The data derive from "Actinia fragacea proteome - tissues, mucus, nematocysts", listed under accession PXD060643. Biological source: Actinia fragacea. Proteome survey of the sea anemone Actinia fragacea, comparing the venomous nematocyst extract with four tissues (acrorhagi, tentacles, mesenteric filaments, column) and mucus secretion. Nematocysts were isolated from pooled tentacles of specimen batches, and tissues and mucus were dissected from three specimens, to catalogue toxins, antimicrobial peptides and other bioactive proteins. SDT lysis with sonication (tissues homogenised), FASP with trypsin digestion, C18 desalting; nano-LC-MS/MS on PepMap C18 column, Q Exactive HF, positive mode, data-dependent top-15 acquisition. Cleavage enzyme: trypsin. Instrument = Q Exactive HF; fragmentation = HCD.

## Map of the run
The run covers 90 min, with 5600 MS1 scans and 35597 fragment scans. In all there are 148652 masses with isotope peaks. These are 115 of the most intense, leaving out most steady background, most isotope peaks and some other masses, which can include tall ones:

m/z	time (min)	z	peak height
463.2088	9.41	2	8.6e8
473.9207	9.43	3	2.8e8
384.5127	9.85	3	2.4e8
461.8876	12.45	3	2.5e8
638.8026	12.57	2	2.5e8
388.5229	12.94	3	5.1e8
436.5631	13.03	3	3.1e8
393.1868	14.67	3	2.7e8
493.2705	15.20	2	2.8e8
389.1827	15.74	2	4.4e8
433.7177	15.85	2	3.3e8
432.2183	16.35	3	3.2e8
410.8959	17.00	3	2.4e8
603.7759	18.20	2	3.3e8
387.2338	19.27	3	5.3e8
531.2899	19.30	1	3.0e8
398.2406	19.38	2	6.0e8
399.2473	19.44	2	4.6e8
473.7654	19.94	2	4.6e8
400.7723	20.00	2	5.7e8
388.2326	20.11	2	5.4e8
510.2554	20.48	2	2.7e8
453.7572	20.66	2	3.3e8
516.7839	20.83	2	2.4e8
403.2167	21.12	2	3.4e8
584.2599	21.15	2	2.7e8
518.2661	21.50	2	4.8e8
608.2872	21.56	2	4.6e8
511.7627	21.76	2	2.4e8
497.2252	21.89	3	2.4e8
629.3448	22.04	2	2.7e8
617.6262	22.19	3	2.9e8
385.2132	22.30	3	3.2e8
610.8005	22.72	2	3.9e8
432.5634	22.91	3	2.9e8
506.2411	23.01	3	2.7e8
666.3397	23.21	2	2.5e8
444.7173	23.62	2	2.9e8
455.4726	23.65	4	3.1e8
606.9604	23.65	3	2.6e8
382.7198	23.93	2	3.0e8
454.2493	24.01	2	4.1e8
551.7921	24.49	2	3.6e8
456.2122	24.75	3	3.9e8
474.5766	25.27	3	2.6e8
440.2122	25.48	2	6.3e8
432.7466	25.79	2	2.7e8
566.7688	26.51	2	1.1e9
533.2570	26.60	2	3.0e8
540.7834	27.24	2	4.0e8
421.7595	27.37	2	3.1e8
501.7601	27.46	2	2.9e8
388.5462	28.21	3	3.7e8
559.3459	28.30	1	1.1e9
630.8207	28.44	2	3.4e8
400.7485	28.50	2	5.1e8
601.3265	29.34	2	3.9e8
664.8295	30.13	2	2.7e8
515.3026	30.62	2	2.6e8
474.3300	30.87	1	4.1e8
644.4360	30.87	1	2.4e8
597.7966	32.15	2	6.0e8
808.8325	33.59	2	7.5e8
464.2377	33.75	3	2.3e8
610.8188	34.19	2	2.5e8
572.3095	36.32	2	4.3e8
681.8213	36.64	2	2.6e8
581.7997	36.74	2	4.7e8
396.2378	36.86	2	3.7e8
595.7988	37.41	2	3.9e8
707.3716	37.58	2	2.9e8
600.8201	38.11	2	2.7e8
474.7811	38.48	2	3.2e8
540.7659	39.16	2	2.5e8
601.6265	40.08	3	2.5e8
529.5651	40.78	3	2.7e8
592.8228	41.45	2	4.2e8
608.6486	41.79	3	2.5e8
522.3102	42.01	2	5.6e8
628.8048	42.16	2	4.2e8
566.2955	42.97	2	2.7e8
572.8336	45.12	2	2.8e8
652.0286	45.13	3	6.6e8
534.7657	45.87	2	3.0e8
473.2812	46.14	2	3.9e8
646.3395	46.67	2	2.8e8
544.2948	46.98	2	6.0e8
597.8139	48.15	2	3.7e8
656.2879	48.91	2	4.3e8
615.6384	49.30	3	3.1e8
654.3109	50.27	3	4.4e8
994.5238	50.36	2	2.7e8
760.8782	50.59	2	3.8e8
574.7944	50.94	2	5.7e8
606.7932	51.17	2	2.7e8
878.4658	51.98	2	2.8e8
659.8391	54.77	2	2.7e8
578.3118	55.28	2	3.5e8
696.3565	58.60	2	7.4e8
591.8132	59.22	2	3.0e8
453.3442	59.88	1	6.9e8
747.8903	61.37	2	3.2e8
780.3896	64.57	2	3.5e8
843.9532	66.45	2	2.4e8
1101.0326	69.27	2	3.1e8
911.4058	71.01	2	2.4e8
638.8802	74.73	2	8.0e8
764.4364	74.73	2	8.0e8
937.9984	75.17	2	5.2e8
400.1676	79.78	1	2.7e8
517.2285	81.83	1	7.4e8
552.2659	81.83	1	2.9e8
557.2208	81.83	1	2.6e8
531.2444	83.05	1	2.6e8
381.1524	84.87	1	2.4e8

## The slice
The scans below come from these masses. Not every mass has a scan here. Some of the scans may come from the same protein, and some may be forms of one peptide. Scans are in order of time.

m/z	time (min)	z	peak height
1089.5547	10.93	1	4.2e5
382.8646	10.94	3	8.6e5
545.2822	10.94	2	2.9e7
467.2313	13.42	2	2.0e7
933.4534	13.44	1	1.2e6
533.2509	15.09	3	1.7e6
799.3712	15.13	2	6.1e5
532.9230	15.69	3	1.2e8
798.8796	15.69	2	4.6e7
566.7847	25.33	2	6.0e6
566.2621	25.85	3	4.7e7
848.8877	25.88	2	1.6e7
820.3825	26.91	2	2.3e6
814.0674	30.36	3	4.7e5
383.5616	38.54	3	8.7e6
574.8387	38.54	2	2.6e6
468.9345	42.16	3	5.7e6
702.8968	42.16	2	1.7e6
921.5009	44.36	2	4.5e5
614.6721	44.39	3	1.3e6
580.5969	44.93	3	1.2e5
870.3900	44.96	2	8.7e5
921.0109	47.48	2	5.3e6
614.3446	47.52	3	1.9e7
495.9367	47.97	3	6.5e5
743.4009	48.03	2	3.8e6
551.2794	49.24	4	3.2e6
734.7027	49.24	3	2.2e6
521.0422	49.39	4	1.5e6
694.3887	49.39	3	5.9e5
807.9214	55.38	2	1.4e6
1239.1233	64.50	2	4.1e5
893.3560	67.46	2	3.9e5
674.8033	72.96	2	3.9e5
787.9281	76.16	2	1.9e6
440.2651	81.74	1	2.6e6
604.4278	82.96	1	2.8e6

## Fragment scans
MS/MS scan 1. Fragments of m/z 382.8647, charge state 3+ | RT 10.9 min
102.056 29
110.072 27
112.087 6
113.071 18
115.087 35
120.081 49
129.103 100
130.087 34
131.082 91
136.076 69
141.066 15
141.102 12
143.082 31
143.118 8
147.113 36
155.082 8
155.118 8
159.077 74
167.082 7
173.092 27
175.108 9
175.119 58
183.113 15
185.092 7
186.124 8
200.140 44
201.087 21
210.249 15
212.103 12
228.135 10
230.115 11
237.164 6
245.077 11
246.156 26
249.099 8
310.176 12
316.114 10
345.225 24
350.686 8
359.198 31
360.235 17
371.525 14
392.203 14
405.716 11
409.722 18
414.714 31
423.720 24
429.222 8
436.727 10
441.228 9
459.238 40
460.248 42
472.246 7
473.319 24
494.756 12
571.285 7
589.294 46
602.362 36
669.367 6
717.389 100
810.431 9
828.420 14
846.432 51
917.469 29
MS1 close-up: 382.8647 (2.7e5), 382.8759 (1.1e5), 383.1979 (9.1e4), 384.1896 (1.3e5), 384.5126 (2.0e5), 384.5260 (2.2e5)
Annotated peaks:
175.119: y1+ +R
360.235: y2+ +K[Carbamidomethyl]
473.319: y3+ +L
237.164: y3++
602.362: y4+ +E
717.389: y5+ +D
359.198: y5++
846.432: y6+ +E
423.720: y6++
917.469: y7+ +A
459.238: y7++
494.756: y8++ +A
159.077: b2+ +AS
230.115: b3+ +A
350.686: y5-NH3++
828.420: y6-H2O+
414.714: y6-H2O++
141.066: b2-H2O+
212.103: b3-H2O+
131.082: a2+
115.087: internal AA-CO
143.082: internal AA
173.092: internal AE-CO
201.087: internal AE
245.077: internal ED
316.114: internal AED
102.056: imm. E
112.087: imm. R-NH3
Candidate: ASAAEDELK[Carbamidomethyl]R [0.90]

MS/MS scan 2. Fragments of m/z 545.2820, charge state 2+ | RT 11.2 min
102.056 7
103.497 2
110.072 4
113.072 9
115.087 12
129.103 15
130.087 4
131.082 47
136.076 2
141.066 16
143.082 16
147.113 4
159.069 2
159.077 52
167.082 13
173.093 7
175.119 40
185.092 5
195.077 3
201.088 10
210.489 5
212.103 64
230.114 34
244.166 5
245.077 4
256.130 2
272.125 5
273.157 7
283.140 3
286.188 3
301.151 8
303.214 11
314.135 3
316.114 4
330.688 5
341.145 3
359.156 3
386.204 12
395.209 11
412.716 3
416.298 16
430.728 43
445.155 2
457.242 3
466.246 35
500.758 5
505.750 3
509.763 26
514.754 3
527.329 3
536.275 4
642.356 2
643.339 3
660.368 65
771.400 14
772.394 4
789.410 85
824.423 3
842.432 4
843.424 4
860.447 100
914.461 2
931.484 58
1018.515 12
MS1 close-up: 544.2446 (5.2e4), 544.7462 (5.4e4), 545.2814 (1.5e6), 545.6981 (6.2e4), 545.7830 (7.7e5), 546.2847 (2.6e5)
Relative to scan 1, this peptide measures about 57.02 Da lighter. Shared peaks include that scan's b2+, b3+ and y1+. Moved by the same mass, divided by the ion's charge: scan 1's y2+ to 303.214, y3+ to 416.298, y5+ to 660.368, y5++ to 330.688, y6+ to 789.410.
Annotated peaks:
175.119: y1+ +R
303.214: y2+ +K
416.298: y3+ +L
660.368: y5+ +DE
330.688: y5++
789.410: y6+ +E
395.209: y6++
860.447: y7+ +A
430.728: y7++
931.484: y8+ +A
466.246: y8++
1018.515: y9+ +S
509.763: y9++
159.077: b2+ +AS
230.114: b3+ +A
301.151: b4+ +A
286.188: y2-NH3+
527.329: y4-H2O+
642.356: y5-H2O+
643.339: y5-NH3+
771.400: y6-H2O+
386.204: y6-H2O++
842.432: y7-H2O+
843.424: y7-NH3+
914.461: y8-NH3+
457.242: y8-H2O++
500.758: y9-H2O++
141.066: b2-H2O+
212.103: b3-H2O+
283.140: b4-H2O+
131.082: a2+
273.157: a4+
536.275: precursor-H2O++
115.087: internal AA-CO
143.082: internal AA
173.093: internal AE-CO
201.088: internal AE
245.077: internal ED
272.125: internal AAE
316.114: internal AED
359.156: internal SAAE
445.155: internal AEDE
102.056: imm. E
Candidate: ASAAEDELKR [0.99]

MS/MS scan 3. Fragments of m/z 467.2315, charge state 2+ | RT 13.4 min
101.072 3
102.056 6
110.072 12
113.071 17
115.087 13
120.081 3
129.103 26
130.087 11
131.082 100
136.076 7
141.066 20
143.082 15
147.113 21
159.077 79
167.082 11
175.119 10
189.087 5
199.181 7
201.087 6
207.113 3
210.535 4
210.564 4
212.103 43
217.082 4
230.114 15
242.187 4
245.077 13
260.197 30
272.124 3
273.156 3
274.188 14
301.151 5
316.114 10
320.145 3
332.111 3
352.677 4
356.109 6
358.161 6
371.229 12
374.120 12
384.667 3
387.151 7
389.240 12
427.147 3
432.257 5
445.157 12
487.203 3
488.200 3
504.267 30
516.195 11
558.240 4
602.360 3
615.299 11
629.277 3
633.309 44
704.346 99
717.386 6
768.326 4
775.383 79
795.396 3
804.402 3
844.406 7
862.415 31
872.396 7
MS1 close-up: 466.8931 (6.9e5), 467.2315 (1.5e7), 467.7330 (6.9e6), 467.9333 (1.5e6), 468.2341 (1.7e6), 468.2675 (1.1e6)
Against scan 2, the neutral mass is about 156.10 Da lighter. The peaks in common include scan 2's b2+, b3+ and b4+. Shifted by that mass: that scan's y2+ to 147.113 (y1+ here), y3+ to 260.197 (y2+ here), y5+ to 504.267 (y4+ here), y6+ to 633.309 (y5+ here), y7+ to 704.346 (y6+ here).
Annotated peaks:
147.113: y1+ +K
260.197: y2+ +L
389.240: y3+ +E
504.267: y4+ +D
633.309: y5+ +E
704.346: y6+ +A
352.677: y6++
775.383: y7+ +A
862.415: y8+ +S
159.077: b2+ +AS
230.114: b3+ +A
301.151: b4+ +A
129.103: y1-H2O+
130.087: y1-NH3+
242.187: y2-H2O+
371.229: y3-H2O+
615.299: y5-H2O+
844.406: y8-H2O+
141.066: b2-H2O+
212.103: b3-H2O+
131.082: a2+
273.156: a4+
115.087: internal AA-CO
143.082: internal AA
201.087: internal AE
217.082: internal ED-CO
245.077: internal ED
272.124: internal AAE
316.114: internal AED
356.109: internal EDE-H2O
358.161: internal DEL
374.120: internal EDE
387.151: internal AAED
445.157: internal AEDE
487.203: internal EDEL
102.056: imm. E
Candidate: ASAAEDELK [0.99]

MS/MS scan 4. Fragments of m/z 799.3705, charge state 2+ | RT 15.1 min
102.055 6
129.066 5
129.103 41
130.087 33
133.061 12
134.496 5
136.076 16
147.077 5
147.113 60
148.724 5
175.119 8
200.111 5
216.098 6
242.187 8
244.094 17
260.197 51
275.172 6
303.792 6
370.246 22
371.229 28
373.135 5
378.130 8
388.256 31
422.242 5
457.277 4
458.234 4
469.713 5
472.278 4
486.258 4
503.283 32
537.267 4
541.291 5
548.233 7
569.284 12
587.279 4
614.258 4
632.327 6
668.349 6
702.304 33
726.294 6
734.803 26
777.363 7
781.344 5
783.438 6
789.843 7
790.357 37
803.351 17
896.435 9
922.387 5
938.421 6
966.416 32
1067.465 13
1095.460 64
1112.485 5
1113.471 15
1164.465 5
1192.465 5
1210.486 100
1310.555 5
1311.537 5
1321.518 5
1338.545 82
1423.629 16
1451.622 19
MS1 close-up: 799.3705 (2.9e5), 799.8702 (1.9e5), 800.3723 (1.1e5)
Annotated peaks:
147.113: y1+ +K
260.197: y2+ +I
388.256: y3+ +Q
503.283: y4+ +N[Deamidated]
632.327: y5+ +E
896.435: y7+ +TY
458.234: b4+
587.279: b5+ +E
702.304: b6+ +D
803.351: b7+ +T
966.416: b8+ +Y
1095.460: b9+ +E
548.233: b9++
1210.486: b10+ +N[Deamidated]
1338.545: b11+ +Q
1451.622: b12+ +I
129.103: y1-H2O+
130.087: y1-NH3+
242.187: y2-H2O+
370.246: y3-H2O+
371.229: y3-NH3+
486.258: y4-NH3+
1192.465: b10-H2O+
1321.518: b11-NH3+
938.421: a8+
1067.465: a9+
1310.555: a11+
1423.629: a12+
216.098: internal N[Deamidated]Q-CO
244.094: internal N[Deamidated]Q
373.135: internal EN[Deamidated]Q
102.055: imm. E
136.076: imm. Y
Candidate: ATEREDTYEN[Deamidated]QIK [0.99]

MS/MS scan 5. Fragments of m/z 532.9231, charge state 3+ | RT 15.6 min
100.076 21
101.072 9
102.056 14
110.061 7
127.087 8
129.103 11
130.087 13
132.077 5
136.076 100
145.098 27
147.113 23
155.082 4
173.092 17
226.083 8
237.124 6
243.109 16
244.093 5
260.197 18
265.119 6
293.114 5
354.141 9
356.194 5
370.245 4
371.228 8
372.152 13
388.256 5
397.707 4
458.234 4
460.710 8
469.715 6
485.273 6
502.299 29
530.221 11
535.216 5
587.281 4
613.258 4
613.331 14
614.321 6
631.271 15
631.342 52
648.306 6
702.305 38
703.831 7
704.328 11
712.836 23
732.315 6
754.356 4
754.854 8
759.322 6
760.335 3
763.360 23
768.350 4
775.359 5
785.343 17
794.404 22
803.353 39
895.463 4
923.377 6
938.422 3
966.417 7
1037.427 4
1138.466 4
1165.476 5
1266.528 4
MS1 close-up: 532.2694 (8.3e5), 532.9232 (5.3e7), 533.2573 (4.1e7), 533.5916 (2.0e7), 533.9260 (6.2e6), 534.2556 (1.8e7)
Relative to scan 4, this peptide measures about 0.98 Da lighter. Shared peaks include that scan's b4+, b5+, b6+, b7+, b8+, y1+, y2+ and y3+. Moved by the same mass: that scan's y4+ to 502.299, y5+ to 631.342.
Annotated peaks:
147.113: y1+ +K
260.197: y2+ +I
388.256: y3+ +Q
502.299: y4+ +N
631.342: y5+ +E
794.404: y6+ +Y
397.707: y6++
712.836: y11++
763.360: y12++ +T
173.092: b2+ +AT
458.234: b4+ +ER
587.281: b5+ +E
702.305: b6+ +D
803.353: b7+ +T
966.417: b8+ +Y
129.103: y1-H2O+
130.087: y1-NH3+
370.245: y3-H2O+
371.228: y3-NH3+
485.273: y4-NH3+
613.331: y5-H2O+
614.321: y5-NH3+
703.831: y11-H2O++
704.328: y11-NH3++
754.356: y12-H2O++
754.854: y12-NH3++
155.082: b2-H2O+
785.343: b7-H2O+
145.098: a2+
775.359: a7+
938.422: a8+
226.083: internal EN-H2O
237.124: internal TY-CO
243.109: internal NQ
244.093: internal EN
265.119: internal TY
293.114: internal YE
354.141: internal ENQ-H2O
356.194: internal NQI
372.152: internal ENQ
530.221: internal ERED
535.216: internal YENQ
101.072: imm. Q
102.056: imm. E
136.076: imm. Y
Candidate: ATEREDTYENQIK [0.99]

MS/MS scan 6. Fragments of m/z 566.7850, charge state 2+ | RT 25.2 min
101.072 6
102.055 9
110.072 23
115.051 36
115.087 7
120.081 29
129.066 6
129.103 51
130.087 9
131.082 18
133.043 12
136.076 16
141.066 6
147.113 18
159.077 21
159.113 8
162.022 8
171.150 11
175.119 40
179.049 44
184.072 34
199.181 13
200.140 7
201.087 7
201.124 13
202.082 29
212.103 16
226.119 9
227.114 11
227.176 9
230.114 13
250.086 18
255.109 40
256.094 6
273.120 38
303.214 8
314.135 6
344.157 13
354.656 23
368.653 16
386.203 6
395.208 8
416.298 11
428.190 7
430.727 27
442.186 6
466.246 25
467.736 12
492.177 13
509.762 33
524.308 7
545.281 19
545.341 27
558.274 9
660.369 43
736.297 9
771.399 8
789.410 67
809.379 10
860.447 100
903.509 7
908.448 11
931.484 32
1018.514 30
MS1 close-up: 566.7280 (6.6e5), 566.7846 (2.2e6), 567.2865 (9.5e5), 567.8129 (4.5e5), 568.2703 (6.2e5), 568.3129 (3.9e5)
Against scan 2, this peptide measures about 43.01 Da heavier. The peaks in common include that scan's y6+, y6++, y7+, y7++, y8+, y8++, y9+ and y9++. Shifted by that mass: that scan's b2+ to 202.082, b3+ to 273.120, b4+ to 344.157.
Annotated peaks:
175.119: y1+ +R
303.214: y2+ +K
416.298: y3+ +L
545.341: y4+ +E
660.369: y5+ +D
789.410: y6+ +E
395.208: y6++
860.447: y7+ +A
430.727: y7++
931.484: y8+ +A
466.246: y8++
1018.514: y9+ +S
509.762: y9++
115.051: b1+ +[Carbamyl]-A
202.082: b2+ +S
273.120: b3+ +A
344.157: b4+ +A
771.399: y6-H2O+
386.203: y6-H2O++
184.072: b2-H2O+
255.109: b3-H2O+
558.274: precursor-NH3++
131.082: internal SA-CO
141.066: internal SA-H2O
159.077: internal SA
201.087: internal AE
212.103: internal SAA-H2O
230.114: internal SAA
102.055: imm. E
Candidate: [Carbamyl]-ASAAEDELKR [0.90]

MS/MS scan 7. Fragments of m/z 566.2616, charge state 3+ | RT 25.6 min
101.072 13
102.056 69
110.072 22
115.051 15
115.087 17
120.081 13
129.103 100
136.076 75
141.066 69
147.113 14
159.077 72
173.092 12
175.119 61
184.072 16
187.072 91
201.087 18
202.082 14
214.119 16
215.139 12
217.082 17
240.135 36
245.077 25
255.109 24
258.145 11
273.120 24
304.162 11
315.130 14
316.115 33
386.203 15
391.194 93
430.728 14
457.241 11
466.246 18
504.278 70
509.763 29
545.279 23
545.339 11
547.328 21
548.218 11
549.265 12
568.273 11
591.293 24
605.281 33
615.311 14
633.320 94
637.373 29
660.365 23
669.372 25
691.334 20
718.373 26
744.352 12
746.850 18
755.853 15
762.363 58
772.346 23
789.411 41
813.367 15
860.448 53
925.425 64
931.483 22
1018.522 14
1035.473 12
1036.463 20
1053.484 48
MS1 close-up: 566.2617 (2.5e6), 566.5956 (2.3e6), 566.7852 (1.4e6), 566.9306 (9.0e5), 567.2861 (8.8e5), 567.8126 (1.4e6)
Annotated peaks:
175.119: y1+ +R
304.162: y2+ +E
391.194: y3+ +S
504.278: y4+ +I
633.320: y5+ +E
762.363: y6+ +E
925.425: y7+ +Y
1053.484: y8+ +Q
591.293: y9++ +K
691.334: y11++ +AE
755.853: y12++ +E
813.367: y13++ +D
187.072: b2+ +AD
316.115: b3+ +E
772.346: b7+
615.311: y5-H2O+
744.352: y6-H2O+
1035.473: y8-H2O+
1036.463: y8-NH3+
746.850: y12-H2O++
159.077: a2+
173.092: internal EA-CO
201.087: internal EA
217.082: internal SE
240.135: internal EK-H2O
245.077: internal DE
258.145: internal EK
386.203: internal EKQ
457.241: internal AEKQ
549.265: internal EKQY
101.072: imm. Q
102.056: imm. E
136.076: imm. Y
Candidate: ADEAEKQYEEISER [0.99]

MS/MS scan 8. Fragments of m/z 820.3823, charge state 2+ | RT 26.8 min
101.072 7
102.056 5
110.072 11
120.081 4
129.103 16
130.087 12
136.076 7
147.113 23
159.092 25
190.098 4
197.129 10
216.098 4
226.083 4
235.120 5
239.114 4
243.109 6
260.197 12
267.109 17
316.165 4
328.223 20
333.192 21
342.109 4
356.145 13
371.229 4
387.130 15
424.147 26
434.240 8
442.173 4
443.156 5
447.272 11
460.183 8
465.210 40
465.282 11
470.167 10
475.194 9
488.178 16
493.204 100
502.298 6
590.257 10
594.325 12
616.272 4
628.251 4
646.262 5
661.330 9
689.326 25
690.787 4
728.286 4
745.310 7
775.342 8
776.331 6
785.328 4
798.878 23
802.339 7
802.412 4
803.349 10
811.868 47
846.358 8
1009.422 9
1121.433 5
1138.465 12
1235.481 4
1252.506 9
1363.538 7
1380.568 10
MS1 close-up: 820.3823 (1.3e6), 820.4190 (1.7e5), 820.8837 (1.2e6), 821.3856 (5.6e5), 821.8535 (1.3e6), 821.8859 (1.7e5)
Compared with scan 5, the neutral mass is about 43.00 Da heavier. Shared peaks include scan 5's y1+, y2+ and y4+. Moved by the same mass: scan 5's b2+ to 216.098, b6+ to 745.310, b7+ to 846.358, b8+ to 1009.422.
Annotated peaks:
147.113: y1+ +K
260.197: y2+ +I
502.298: y4+ +NQ
216.098: b2+ +[Carbamyl]-AT
745.310: b6+
846.358: b7+ +T
1009.422: b8+ +Y
1138.465: b9+ +E
1252.506: b10+ +N
1380.568: b11+ +Q
690.787: b11++
129.103: y1-H2O+
130.087: y1-NH3+
371.229: y3-NH3+
728.286: b6-NH3+
1121.433: b9-NH3+
1235.481: b10-NH3+
1363.538: b11-NH3+
811.868: precursor-NH3++
101.072: imm. Q
102.056: imm. E
136.076: imm. Y
Candidate: [Carbamyl]-ATEREDTYENQIK [0.75]

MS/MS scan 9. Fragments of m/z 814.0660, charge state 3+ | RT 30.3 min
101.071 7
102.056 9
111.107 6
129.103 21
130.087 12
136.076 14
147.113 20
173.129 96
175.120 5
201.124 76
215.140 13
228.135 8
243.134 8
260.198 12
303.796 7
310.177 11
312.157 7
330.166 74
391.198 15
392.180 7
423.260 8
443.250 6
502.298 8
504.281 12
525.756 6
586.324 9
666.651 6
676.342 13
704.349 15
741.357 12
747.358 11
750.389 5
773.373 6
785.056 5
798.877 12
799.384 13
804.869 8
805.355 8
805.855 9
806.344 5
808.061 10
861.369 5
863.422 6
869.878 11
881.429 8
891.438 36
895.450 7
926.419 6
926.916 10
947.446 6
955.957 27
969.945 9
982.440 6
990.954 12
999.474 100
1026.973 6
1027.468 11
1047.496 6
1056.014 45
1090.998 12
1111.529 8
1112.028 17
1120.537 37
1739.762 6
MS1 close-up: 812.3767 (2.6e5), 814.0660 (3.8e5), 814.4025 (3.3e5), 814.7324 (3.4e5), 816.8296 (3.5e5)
Against scan 5, the neutral mass is about 843.43 Da heavier. Shared peaks include scan 5's y1+, y2+ and y4+.
Annotated peaks:
147.113: y1+ +K
260.198: y2+ +I
502.298: y4+ +NQ
895.450: y7+ +TYE
798.877: y13++
891.438: y15++ +GK
955.957: y16++ +E
999.474: y17++ +S
1056.014: y18++ +I
704.349: y18+++
1120.537: y19++ +E
747.358: y19+++
785.056: y20+++ +L
201.124: b2+ +SL
330.166: b3+ +E
443.250: b4+ +I
773.373: b14++
969.945: b17++ +TYE
1026.973: b18++ +N
1090.998: b19++ +Q
129.103: y1-H2O+
130.087: y1-NH3+
947.446: y16-NH3++
990.954: y17-NH3++
1047.496: y18-NH3++
1111.529: y19-H2O++
1112.028: y19-NH3++
312.157: b3-H2O+
173.129: a2+
808.061: precursor-H2O+++
215.140: internal LE-CO
243.134: internal LE
101.071: imm. Q
102.056: imm. E
136.076: imm. Y
799.384: y13++ isotope
1027.468: b18++ isotope
Candidate: SLEISEGKATEREDTYENQIK [0.99]

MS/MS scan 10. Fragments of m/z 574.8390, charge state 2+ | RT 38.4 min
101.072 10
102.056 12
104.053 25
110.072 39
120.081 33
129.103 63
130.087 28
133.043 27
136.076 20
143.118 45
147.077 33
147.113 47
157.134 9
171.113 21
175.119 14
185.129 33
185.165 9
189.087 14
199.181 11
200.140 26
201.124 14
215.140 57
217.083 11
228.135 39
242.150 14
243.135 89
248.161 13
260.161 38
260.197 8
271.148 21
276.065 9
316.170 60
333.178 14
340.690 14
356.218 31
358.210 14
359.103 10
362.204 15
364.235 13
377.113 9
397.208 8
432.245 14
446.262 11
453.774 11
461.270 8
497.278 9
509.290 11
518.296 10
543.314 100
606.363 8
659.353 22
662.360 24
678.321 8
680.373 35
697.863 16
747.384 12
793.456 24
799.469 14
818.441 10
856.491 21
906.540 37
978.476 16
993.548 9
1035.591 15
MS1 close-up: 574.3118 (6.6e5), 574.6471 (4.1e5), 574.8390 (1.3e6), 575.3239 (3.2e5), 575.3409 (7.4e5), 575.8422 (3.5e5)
Annotated peaks:
147.113: y1+ +K
333.178: y3+ +GE
446.262: y4+ +L
543.314: y5+ +P
680.373: y6+ +H
340.690: y6++
793.456: y7+ +L
906.540: y8+ +L
453.774: y8++
1035.591: y9+ +E
518.296: y9++
243.135: b2+ +IE
356.218: b3+ +L
606.363: b5+ +LH
129.103: y1-H2O+
130.087: y1-NH3+
662.360: y6-H2O+
509.290: y9-H2O++
215.140: a2+
143.118: internal LG-CO
171.113: internal LG
364.235: internal LLH
397.208: internal PLGE
102.056: imm. E
110.072: imm. H
Candidate: IELLHPLGEK [0.99]
Probable co-eluting peptide: GGIVAAVC[Carbamidomethyl]HGPAGIVNTK, charge 3, m/z 574.31; its peaks: b3+ 228.135, y2+ 248.161, y3+ 362.204, y4+ 461.270, y8+ 799.469, y9+ 856.491, y10+ 993.548

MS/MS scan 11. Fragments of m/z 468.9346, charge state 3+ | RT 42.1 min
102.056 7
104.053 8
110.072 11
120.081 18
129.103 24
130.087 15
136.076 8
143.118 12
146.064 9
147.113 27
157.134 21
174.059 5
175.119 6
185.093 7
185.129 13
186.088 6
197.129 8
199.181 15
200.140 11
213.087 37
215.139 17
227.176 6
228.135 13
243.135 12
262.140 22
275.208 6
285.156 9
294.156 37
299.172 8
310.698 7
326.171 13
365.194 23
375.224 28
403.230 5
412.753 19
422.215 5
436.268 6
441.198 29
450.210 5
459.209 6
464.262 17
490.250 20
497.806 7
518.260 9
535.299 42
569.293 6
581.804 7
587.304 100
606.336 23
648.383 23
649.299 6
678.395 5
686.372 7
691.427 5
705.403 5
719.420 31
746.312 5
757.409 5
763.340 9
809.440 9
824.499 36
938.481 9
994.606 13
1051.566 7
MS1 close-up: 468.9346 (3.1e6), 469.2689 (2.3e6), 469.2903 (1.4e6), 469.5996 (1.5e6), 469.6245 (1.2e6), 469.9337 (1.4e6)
Annotated peaks:
147.113: y1+ +K
262.140: y2+ +D
375.224: y3+ +L
490.250: y4+ +D
587.304: y5+ +P
294.156: y5++
686.372: y6+ +V
757.409: y7+ +A
228.135: b2+ +LN
365.194: b3+ +H
464.262: b4+ +V
535.299: b5+ +A
648.383: b6+ +I
719.420: b7+ +A
129.103: y1-H2O+
130.087: y1-NH3+
569.293: y5-H2O+
200.140: a2+
436.268: a4+
691.427: a7+
157.134: internal AI-CO
185.093: internal PD-CO
185.129: internal AI
197.129: internal VP
213.087: internal PD
326.171: internal PDL
422.215: internal NHVA
441.198: internal PDLD
110.072: imm. H
Candidate: LNHVAIAVPDLDK [0.99]

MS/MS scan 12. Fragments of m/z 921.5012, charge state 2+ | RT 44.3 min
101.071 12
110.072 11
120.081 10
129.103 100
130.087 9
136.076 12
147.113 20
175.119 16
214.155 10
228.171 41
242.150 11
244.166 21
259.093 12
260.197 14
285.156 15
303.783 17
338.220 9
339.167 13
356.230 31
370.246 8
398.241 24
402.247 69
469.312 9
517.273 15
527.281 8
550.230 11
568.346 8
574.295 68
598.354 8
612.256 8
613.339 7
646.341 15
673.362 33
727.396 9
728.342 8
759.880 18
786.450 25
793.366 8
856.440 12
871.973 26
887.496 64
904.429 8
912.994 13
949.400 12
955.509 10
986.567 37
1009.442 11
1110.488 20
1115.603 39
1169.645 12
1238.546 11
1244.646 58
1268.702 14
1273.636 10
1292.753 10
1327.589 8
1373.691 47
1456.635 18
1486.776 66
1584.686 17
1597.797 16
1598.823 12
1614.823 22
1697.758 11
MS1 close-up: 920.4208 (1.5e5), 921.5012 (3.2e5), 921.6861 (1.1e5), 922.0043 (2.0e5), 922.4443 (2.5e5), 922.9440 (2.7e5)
Annotated peaks:
175.119: y1+ +R
402.247: y3+ +NL
517.273: y4+ +N[Deamidated]
574.295: y5+ +G
673.362: y6+ +V
786.450: y7+ +L
887.496: y8+ +T
986.567: y9+ +V
1115.603: y10+ +E
1244.646: y11+ +E
1373.691: y12+ +E
1486.776: y13+ +L
1614.823: y14+ +Q
871.973: y15++ +K
228.171: b2+ +VK
356.230: b3+ +Q
469.312: b4+ +L
598.354: b5+ +E
727.396: b6+ +E
856.440: b7+ +E
955.509: b8+ +V
1169.645: b10+ +TL
1268.702: b11+ +V
1597.797: y14-NH3+
338.220: b3-H2O+
912.994: precursor-NH3++
214.155: internal QL-CO
242.150: internal QL
259.093: internal EE
370.246: internal KQL
101.071: imm. Q
Candidate: VKQLEEEVTLVGN[Deamidated]NLR [0.98]

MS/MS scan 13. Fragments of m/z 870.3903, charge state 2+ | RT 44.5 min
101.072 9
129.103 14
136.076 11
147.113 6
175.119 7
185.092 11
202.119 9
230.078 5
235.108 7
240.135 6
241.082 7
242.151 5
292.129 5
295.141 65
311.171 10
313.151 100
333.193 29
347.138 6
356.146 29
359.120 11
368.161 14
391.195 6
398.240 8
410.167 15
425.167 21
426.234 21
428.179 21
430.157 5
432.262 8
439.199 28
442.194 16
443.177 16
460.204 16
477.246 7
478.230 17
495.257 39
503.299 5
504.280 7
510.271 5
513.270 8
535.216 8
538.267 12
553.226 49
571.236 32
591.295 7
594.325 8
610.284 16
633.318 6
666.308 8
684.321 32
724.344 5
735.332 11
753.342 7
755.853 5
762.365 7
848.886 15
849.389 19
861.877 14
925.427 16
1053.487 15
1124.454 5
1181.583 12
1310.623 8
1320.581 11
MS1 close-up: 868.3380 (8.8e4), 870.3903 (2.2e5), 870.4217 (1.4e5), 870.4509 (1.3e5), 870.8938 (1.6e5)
Annotated peaks:
175.119: y1+ +R
391.195: y3+ +SE
504.280: y4+ +I
633.318: y5+ +E
762.365: y6+ +E
925.427: y7+ +Y
1053.487: y8+ +Q
1181.583: y9+ +K
591.295: y9++
1310.623: y10+ +E
755.853: y12++ +EA
230.078: b2+ +[Carbamyl]-AD
359.120: b3+ +E
430.157: b4+ +A
861.877: precursor-NH3++
101.072: imm. Q
136.076: imm. Y
Candidate: [Carbamyl]-ADEAEKQYEEISER [0.35]

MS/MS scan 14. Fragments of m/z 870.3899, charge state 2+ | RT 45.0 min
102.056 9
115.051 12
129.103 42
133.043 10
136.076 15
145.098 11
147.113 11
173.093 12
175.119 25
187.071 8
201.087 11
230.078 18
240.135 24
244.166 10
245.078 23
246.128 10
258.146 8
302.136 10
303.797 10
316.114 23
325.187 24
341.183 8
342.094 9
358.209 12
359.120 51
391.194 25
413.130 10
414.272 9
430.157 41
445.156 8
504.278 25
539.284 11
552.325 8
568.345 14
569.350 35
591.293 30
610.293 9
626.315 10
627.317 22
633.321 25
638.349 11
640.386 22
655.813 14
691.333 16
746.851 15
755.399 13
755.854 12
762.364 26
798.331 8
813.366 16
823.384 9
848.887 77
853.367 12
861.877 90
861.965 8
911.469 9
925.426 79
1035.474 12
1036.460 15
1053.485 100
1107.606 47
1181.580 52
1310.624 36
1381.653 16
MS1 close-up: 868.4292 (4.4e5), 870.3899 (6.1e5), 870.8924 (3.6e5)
Compared with scan 7, the neutral mass is about 43.00 Da heavier. Recurring here: that scan's y5+, y6+, y7+, y8+, y9++, y11++, y12++ and y13++. Moved by the same mass: scan 7's b2+ to 230.078, b3+ to 359.120.
Annotated peaks:
175.119: y1+ +R
391.194: y3+ +SE
504.278: y4+ +I
633.321: y5+ +E
762.364: y6+ +E
925.426: y7+ +Y
1053.485: y8+ +Q
1181.580: y9+ +K
591.293: y9++
1310.624: y10+ +E
655.813: y10++
1381.653: y11+ +A
691.333: y11++
755.854: y12++ +E
813.366: y13++ +D
115.051: b1+ +[Carbamyl]-A
230.078: b2+ +D
359.120: b3+ +E
430.157: b4+ +A
1035.474: y8-H2O+
1036.460: y8-NH3+
746.851: y12-H2O++
798.331: b7-NH3+
861.877: precursor-NH3++
173.093: internal EA-CO
201.087: internal EA
240.135: internal EK-H2O
245.078: internal DE
258.146: internal EK
316.114: internal DEA
445.156: internal DEAE
102.056: imm. E
136.076: imm. Y
Candidate: [Carbamyl]-ADEAEKQYEEISER [0.90]

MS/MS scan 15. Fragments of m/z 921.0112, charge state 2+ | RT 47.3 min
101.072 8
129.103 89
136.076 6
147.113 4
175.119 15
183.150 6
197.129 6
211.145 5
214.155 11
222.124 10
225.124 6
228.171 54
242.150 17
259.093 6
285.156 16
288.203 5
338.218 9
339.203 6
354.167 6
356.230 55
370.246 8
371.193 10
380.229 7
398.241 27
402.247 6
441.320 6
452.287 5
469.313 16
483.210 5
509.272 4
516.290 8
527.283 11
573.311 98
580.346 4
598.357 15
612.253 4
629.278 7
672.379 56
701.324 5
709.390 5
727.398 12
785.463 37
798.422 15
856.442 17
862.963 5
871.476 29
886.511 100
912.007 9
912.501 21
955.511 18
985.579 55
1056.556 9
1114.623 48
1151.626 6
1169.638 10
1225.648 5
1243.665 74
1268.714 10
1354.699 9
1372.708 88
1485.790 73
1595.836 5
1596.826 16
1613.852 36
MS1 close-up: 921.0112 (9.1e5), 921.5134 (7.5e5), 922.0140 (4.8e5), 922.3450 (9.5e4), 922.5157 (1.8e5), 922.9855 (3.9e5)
Compared with scan 12, this peptide measures about 0.98 Da lighter. Recurring here: that scan's b5+, b6+, b7+, b8+, b10+, b11+, y1+ and y3+. Moved by the same mass: that scan's y4+ to 516.290, y5+ to 573.311, y6+ to 672.379, y7+ to 785.463, y8+ to 886.511.
Annotated peaks:
175.119: y1+ +R
288.203: y2+ +L
402.247: y3+ +N
516.290: y4+ +N
573.311: y5+ +G
672.379: y6+ +V
785.463: y7+ +L
886.511: y8+ +T
985.579: y9+ +V
1114.623: y10+ +E
1243.665: y11+ +E
1372.708: y12+ +E
1485.790: y13+ +L
1613.852: y14+ +Q
871.476: y15++ +K
228.171: b2+ +VK
356.230: b3+ +Q
469.313: b4+ +L
598.357: b5+ +E
727.398: b6+ +E
856.442: b7+ +E
955.511: b8+ +V
1056.556: b9+ +T
1169.638: b10+ +L
1268.714: b11+ +V
1225.648: y11-H2O+
1354.699: y12-H2O+
1595.836: y14-H2O+
1596.826: y14-NH3+
798.422: y14-H2O++
862.963: y15-NH3++
211.145: b2-NH3+
338.218: b3-H2O+
339.203: b3-NH3+
452.287: b4-NH3+
580.346: b5-H2O+
709.390: b6-H2O+
1151.626: b10-H2O+
441.320: a4+
912.007: precursor-H2O++
912.501: precursor-NH3++
214.155: internal QL-CO
242.150: internal QL
259.093: internal EE
370.246: internal KQL
371.193: internal QLE
101.072: imm. Q
Candidate: VKQLEEEVTLVGNNLR [0.99]

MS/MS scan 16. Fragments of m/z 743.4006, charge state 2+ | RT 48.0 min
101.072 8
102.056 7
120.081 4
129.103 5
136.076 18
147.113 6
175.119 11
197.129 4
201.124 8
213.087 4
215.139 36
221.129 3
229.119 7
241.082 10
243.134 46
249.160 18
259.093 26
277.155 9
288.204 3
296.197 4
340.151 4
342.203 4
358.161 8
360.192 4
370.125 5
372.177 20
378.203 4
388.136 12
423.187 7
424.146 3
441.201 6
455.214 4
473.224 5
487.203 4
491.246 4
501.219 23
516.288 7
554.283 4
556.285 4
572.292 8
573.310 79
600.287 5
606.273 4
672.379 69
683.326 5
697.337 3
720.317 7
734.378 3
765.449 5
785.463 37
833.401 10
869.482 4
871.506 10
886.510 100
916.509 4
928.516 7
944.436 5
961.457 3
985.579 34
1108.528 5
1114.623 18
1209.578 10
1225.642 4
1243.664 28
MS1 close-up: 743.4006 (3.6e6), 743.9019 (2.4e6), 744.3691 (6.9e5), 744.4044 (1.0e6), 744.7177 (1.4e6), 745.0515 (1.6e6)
Relative to scan 15, the neutral mass is about 355.22 Da lighter. The peaks in common include scan 15's y4+, y5+, y6+, y7+, y8+, y9+, y10+ and y11+. Moved by the same mass: scan 15's b5+ to 243.134 (b2+ here), b6+ to 372.177 (b3+ here), b7+ to 501.219 (b4+ here), b8+ to 600.287 (b5+ here).
Annotated peaks:
175.119: y1+ +R
288.204: y2+ +L
516.288: y4+ +NN
573.310: y5+ +G
672.379: y6+ +V
785.463: y7+ +L
886.510: y8+ +T
985.579: y9+ +V
1114.623: y10+ +E
1243.664: y11+ +E
243.134: b2+ +LE
372.177: b3+ +E
501.219: b4+ +E
600.287: b5+ +V
556.285: y5-NH3+
869.482: y8-NH3+
683.326: b6-H2O+
215.139: a2+
473.224: a4+
572.292: a5+
201.124: internal VT
229.119: internal EV
241.082: internal EE-H2O
259.093: internal EE
340.151: internal EEV-H2O
358.161: internal EEV
370.125: internal EEE-H2O
388.136: internal EEE
487.203: internal EEEV
102.056: imm. E
Candidate: LEEEVTLVGNNLR [0.99]

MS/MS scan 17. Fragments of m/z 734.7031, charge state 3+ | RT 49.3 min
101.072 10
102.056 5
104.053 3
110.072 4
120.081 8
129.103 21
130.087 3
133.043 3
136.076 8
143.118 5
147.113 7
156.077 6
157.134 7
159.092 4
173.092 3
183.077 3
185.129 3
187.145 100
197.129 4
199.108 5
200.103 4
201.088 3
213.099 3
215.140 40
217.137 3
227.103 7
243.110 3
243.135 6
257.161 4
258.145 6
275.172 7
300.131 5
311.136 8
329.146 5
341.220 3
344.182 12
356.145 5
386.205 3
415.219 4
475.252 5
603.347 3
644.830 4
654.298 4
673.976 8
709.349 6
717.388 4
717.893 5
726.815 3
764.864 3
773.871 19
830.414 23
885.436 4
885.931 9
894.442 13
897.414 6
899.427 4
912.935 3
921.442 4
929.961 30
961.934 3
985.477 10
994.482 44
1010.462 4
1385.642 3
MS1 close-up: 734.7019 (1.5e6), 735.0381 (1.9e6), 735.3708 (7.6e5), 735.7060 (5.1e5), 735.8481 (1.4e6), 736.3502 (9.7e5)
Annotated peaks:
147.113: y1+ +K
275.172: y2+ +Q
475.252: y4+ +AE
603.347: y5+ +K
644.830: y11++
709.349: y12++ +E
773.871: y13++ +E
830.414: y14++ +L
894.442: y15++ +Q
929.961: y16++ +A
994.482: y17++ +E
215.140: b2+ +TL
344.182: b3+ +E
415.219: b4+ +A
985.477: b9+
129.103: y1-H2O+
130.087: y1-NH3+
257.161: y2-H2O+
258.145: y2-NH3+
386.205: y3-H2O+
764.864: y13-H2O++
885.436: y15-H2O++
885.931: y15-NH3++
921.442: y16-NH3++
197.129: b2-H2O+
897.414: b8-NH3+
187.145: a2+
173.092: internal EA-CO
183.077: internal EA-H2O
200.103: internal AQ
201.088: internal EA
243.135: internal LE
311.136: internal EAQ-H2O
329.146: internal EAQ
101.072: imm. Q
102.056: imm. E
Candidate: TLEAQLEEAEERAEKAEQK [0.99]

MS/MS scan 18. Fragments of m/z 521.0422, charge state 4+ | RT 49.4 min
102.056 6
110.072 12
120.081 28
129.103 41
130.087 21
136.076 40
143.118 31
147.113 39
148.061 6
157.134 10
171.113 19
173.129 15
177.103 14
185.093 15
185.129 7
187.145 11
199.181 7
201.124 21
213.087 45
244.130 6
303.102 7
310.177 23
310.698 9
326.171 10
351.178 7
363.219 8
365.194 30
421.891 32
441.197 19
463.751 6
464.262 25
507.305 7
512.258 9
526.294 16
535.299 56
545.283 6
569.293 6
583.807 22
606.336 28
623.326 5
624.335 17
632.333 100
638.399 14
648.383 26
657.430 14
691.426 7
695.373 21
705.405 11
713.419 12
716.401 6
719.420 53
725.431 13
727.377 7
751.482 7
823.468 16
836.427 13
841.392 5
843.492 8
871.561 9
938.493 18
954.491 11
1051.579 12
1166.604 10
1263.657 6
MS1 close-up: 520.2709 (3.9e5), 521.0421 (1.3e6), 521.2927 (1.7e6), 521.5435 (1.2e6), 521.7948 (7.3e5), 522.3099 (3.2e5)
Against scan 11, the neutral mass is about 676.36 Da heavier. Recurring here: scan 11's b3+, b4+, b5+, b6+, b7+ and y1+. Shifted by that mass, divided by the ion's charge: that scan's y2+ to 938.493 (y8+ here), y3+ to 1051.579 (y9+ here), y4+ to 1166.604 (y10+ here), y5+ to 1263.657 (y11+ here), y5++ to 632.333 (y11++ here).
Annotated peaks:
147.113: y1+ +K
310.177: y2+ +Y
624.335: y5+ +SNL
695.373: y6+ +A
823.468: y7+ +K
938.493: y8+ +D
1051.579: y9+ +L
526.294: y9++
1166.604: y10+ +D
583.807: y10++
1263.657: y11+ +P
632.333: y11++
421.891: y11+++
365.194: b3+ +LNH
464.262: b4+ +V
535.299: b5+ +A
648.383: b6+ +I
719.420: b7+ +A
129.103: y1-H2O+
130.087: y1-NH3+
623.326: y11-H2O++
507.305: a5+
691.426: a7+
143.118: internal VA-CO
157.134: internal AI-CO
171.113: internal VA
185.093: internal PD-CO
185.129: internal AI
213.087: internal PD
244.130: internal DK
326.171: internal PDL
351.178: internal NHV
441.197: internal PDLD
569.293: internal PDLDK
110.072: imm. H
136.076: imm. Y
Candidate: LNHVAIAVPDLDKASNLYK [0.99]

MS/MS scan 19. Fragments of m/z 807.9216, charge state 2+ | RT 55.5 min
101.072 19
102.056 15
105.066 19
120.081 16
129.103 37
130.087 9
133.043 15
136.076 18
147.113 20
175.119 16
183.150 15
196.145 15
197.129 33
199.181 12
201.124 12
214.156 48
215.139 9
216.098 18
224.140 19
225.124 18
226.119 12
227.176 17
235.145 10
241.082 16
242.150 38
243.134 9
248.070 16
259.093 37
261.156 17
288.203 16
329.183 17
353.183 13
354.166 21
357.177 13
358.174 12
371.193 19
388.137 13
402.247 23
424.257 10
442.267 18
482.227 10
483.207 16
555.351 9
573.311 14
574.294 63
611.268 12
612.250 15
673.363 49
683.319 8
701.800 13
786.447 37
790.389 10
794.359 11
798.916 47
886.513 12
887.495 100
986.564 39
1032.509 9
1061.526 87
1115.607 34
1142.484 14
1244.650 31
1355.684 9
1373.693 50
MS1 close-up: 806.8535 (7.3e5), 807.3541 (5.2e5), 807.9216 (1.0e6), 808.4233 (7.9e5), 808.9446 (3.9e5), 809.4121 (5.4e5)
Against scan 12, this peptide measures about 227.16 Da lighter. Recurring here: scan 12's y5+, y6+, y7+, y8+, y9+, y10+, y11+ and y12+. Moved by the same mass: that scan's b4+ to 242.150 (b2+ here), b5+ to 371.193 (b3+ here).
Annotated peaks:
175.119: y1+ +R
288.203: y2+ +L
402.247: y3+ +N
574.294: y5+ +GN[Deamidated]
673.363: y6+ +V
786.447: y7+ +L
887.495: y8+ +T
986.564: y9+ +V
1115.607: y10+ +E
1244.650: y11+ +E
1373.693: y12+ +E
242.150: b2+ +QL
371.193: b3+ +E
1355.684: y12-H2O+
224.140: b2-H2O+
225.124: b2-NH3+
353.183: b3-H2O+
354.166: b3-NH3+
482.227: b4-H2O+
483.207: b4-NH3+
611.268: b5-H2O+
612.250: b5-NH3+
101.072: a1+
214.156: a2+
798.916: precursor-H2O++
197.129: internal TL-H2O
201.124: internal VT
215.139: internal TL
241.082: internal EE-H2O
243.134: internal LE
259.093: internal EE
388.137: internal EEE
102.056: imm. E
Candidate: QLEEEVTLVGN[Deamidated]NLR [0.95]

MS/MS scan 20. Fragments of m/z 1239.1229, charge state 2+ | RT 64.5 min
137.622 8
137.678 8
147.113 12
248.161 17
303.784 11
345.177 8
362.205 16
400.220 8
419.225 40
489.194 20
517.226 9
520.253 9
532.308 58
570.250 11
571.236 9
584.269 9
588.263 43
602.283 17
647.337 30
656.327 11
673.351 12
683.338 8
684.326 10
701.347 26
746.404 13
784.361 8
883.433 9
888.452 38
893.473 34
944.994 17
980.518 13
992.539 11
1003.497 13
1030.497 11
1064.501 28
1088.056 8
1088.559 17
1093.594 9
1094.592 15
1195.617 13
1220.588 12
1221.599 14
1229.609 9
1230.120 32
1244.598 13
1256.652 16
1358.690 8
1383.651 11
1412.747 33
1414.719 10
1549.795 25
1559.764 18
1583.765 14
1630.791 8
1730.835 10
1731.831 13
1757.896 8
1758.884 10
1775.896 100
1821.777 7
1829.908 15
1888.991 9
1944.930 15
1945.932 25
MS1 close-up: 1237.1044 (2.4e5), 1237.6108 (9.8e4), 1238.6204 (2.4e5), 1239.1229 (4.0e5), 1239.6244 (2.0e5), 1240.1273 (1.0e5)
Annotated peaks:
147.113: y1+ +K
248.161: y2+ +T
362.205: y3+ +N
419.225: y4+ +G
532.308: y5+ +L
647.337: y6+ +D
746.404: y7+ +V
893.473: y8+ +F
992.539: y9+ +V
1093.594: y10+ +T
1256.652: y11+ +Y
1412.747: y13+ +GV
1549.795: y14+ +H
1775.896: y16+ +PE
888.452: y16++
1888.991: y17+ +L
944.994: y17++
980.518: y18++ +A
1088.056: y20++ +SQ
517.226: b5+
588.263: b6+ +A
701.347: b7+ +L
1064.501: b10+ +PEH
1220.588: b12+ +GV
1383.651: b13+ +Y
1583.765: b15+ +TV
1730.835: b16+ +F
1829.908: b17+ +V
1944.930: b18+ +D
345.177: y3-NH3+
1757.896: y16-H2O+
1758.884: y16-NH3+
570.250: b6-H2O+
571.236: b6-NH3+
683.338: b7-H2O+
684.326: b7-NH3+
602.283: b12-NH3++
673.351: a7+
1229.609: precursor-H2O++
1230.120: precursor-NH3++
400.220: internal SQAL
520.253: internal PEHGV
1088.559: y20++ isotope
1094.592: y10+ isotope
1221.599: b12+ isotope
1731.831: b16+ isotope
1945.932: b18+ isotope
Candidate: VSDSQALPEHGVYTVFVDLGNTK isolated at M+1 [0.99]

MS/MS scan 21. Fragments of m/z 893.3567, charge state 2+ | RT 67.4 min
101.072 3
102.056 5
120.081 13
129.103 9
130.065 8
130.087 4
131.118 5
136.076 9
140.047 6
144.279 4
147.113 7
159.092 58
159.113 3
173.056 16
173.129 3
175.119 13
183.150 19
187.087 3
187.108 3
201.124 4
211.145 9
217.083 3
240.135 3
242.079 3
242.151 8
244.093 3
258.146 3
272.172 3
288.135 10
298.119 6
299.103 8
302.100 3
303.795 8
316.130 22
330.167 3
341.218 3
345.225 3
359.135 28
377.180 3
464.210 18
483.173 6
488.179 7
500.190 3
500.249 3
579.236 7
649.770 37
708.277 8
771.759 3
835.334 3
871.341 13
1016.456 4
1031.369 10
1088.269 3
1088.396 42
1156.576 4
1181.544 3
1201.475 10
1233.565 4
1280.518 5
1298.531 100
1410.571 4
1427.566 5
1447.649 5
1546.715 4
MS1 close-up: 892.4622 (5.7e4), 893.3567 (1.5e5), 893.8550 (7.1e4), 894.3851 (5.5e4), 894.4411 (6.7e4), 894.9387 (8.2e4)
Annotated peaks: no ion series assigned
Candidate: none found

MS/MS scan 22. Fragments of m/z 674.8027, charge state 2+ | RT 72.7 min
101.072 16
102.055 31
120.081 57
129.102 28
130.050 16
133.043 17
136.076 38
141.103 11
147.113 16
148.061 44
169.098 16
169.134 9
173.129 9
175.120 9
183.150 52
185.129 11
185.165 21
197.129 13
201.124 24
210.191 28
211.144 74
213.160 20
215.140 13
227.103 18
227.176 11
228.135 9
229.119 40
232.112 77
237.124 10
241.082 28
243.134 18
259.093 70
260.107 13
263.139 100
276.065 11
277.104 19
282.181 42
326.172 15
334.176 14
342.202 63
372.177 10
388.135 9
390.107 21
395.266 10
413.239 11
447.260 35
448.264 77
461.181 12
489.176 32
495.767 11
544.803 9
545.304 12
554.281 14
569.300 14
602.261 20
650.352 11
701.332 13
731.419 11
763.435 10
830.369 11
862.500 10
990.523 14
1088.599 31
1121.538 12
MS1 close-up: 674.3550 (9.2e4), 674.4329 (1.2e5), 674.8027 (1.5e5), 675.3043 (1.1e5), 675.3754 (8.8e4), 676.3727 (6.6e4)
Annotated peaks:
148.061: y1+ +E
277.104: y2+ +E
276.065: b2+ +DC[Carbamidomethyl]
390.107: b4+ +GG
489.176: b5+ +V
602.261: b6+ +L
701.332: b7+ +V
830.369: b8+ +E
130.050: y1-H2O+
259.093: y2-H2O+
388.135: y3-H2O+
461.181: a5+
102.055: imm. E
133.043: imm. C(cam)
Candidate: DC[Carbamidomethyl]GGVLVELEEE [0.99]

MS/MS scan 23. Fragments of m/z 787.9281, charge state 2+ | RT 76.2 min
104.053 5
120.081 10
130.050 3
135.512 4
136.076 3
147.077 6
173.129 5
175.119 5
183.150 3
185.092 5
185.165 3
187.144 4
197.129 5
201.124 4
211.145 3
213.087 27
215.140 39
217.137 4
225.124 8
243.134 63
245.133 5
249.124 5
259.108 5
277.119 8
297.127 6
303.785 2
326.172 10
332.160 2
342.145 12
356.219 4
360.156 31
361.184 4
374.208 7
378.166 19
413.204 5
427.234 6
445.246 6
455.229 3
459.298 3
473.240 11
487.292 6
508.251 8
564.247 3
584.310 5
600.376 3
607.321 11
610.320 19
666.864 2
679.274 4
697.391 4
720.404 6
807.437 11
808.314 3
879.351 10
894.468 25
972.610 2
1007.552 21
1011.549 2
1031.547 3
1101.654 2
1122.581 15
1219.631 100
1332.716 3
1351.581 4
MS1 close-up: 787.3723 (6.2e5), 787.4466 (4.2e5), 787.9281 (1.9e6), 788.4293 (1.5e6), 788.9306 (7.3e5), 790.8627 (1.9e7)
Annotated peaks:
175.119: y1+ +R
361.184: y3+ +GE
508.251: y4+ +F
607.321: y5+ +V
720.404: y6+ +I
807.437: y7+ +S
894.468: y8+ +S
1007.552: y9+ +L
1122.581: y10+ +D
1219.631: y11+ +P
610.320: y11++
1332.716: y12+ +I
666.864: y12++
243.134: b2+ +EL
356.219: b3+ +I
225.124: b2-H2O+
215.140: a2+
173.129: internal LS-CO
183.150: internal IP-CO
185.092: internal PD-CO
201.124: internal LS
211.145: internal IP
213.087: internal PD
326.172: internal IPD
413.204: internal PDLS
120.081: imm. F
Candidate: ELIPDLSSIVFGER [0.99]

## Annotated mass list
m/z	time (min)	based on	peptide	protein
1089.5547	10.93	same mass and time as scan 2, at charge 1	ASAAEDELKR	Tropomyosin-like (A0A6P8IPS3)
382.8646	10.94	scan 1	ASAAEDELK[Carbamidomethyl]R	Tropomyosin-like (A0A6P8IPS3)
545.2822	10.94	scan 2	ASAAEDELKR	Tropomyosin-like (A0A6P8IPS3)
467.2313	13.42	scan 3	ASAAEDELK	Tropomyosin-like (A0A6P8IPS3)
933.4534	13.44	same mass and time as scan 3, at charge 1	ASAAEDELK	Tropomyosin-like (A0A6P8IPS3)
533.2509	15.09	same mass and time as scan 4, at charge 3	ATEREDTYEN[Deamidated]QIK	Tropomyosin-like (A0A6P8IPS3)
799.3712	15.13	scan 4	ATEREDTYEN[Deamidated]QIK	Tropomyosin-like (A0A6P8IPS3)
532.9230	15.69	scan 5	ATEREDTYENQIK	Tropomyosin-like (A0A6P8IPS3)
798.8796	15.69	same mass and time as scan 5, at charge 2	ATEREDTYENQIK	Tropomyosin-like (A0A6P8IPS3)
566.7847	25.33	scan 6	[Carbamyl]-ASAAEDELKR	Tropomyosin-like (A0A6P8IPS3)
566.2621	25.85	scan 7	ADEAEKQYEEISER	Tropomyosin-like (A0A6P8IPS3)
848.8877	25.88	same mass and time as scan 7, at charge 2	ADEAEKQYEEISER	Tropomyosin-like (A0A6P8IPS3)
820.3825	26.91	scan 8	[Carbamyl]-ATEREDTYENQIK (uncertain)	Tropomyosin-like (A0A6P8IPS3), if the peptide is right
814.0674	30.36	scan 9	SLEISEGKATEREDTYENQIK	Tropomyosin-like (A0A6P8IPS3)
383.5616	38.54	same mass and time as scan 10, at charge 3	IELLHPLGEK	Methylmalonyl-CoA epimerase, mitochondrial (A0A6P8J344)
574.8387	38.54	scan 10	IELLHPLGEK	Methylmalonyl-CoA epimerase, mitochondrial (A0A6P8J344)
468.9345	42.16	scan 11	LNHVAIAVPDLDK	Methylmalonyl-CoA epimerase, mitochondrial (A0A6P8J344)
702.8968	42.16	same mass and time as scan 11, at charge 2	LNHVAIAVPDLDK	Methylmalonyl-CoA epimerase, mitochondrial (A0A6P8J344)
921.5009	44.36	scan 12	VKQLEEEVTLVGN[Deamidated]NLR	Tropomyosin-like (A0A6P8IPS3)
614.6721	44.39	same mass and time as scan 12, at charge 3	VKQLEEEVTLVGN[Deamidated]NLR	Tropomyosin-like (A0A6P8IPS3)
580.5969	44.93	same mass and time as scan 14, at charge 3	[Carbamyl]-ADEAEKQYEEISER	Tropomyosin-like (A0A6P8IPS3)
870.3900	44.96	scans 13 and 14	[Carbamyl]-ADEAEKQYEEISER	Tropomyosin-like (A0A6P8IPS3)
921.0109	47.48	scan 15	VKQLEEEVTLVGNNLR	Tropomyosin-like (A0A6P8IPS3)
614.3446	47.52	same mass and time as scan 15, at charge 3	VKQLEEEVTLVGNNLR	Tropomyosin-like (A0A6P8IPS3)
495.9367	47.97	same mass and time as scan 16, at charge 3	LEEEVTLVGNNLR	Tropomyosin-like (A0A6P8IPS3)
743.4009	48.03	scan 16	LEEEVTLVGNNLR	Tropomyosin-like (A0A6P8IPS3)
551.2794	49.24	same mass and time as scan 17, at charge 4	TLEAQLEEAEERAEKAEQK	Tropomyosin-like (A0A6P8IPS3)
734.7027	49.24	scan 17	TLEAQLEEAEERAEKAEQK	Tropomyosin-like (A0A6P8IPS3)
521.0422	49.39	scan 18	LNHVAIAVPDLDKASNLYK	Methylmalonyl-CoA epimerase, mitochondrial (A0A6P8J344)
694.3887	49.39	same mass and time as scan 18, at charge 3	LNHVAIAVPDLDKASNLYK	Methylmalonyl-CoA epimerase, mitochondrial (A0A6P8J344)
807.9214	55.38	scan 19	QLEEEVTLVGN[Deamidated]NLR	Tropomyosin-like (A0A6P8IPS3)
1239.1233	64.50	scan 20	VSDSQALPEHGVYTVFVDLGNTK isolated at M+1	Methylmalonyl-CoA epimerase, mitochondrial (A0A6P8J344)
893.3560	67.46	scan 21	no label	-
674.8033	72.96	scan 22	DC[Carbamidomethyl]GGVLVELEEE	Methylmalonyl-CoA epimerase, mitochondrial (A0A6P8J344)
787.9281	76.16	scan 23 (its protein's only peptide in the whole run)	ELIPDLSSIVFGER	COMM domain-containing protein 5 (A0A6P8J2S8) (rests on one peptide)
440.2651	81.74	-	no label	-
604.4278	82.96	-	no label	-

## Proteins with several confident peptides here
- Scans 1, 2, 3, 4, 5, 6, 7, 9, 12, 14, 15, 16, 17 and 19: 9 peptides of Tropomyosin-like (LOC116303629, A0A6P8IPS3, Actinia tenebrosa). These scans cover residues 22-31, 113-126 and 148-203 of its 242 residues. Scans 8 and 13 may belong here too.
- Scans 10, 11, 18, 20 and 22: 5 peptides of Methylmalonyl-CoA epimerase, mitochondrial (LOC116306131, A0A6P8J344, Actinia tenebrosa). These scans cover residues 57-75, 82-114 and 174-185 of its 185 residues.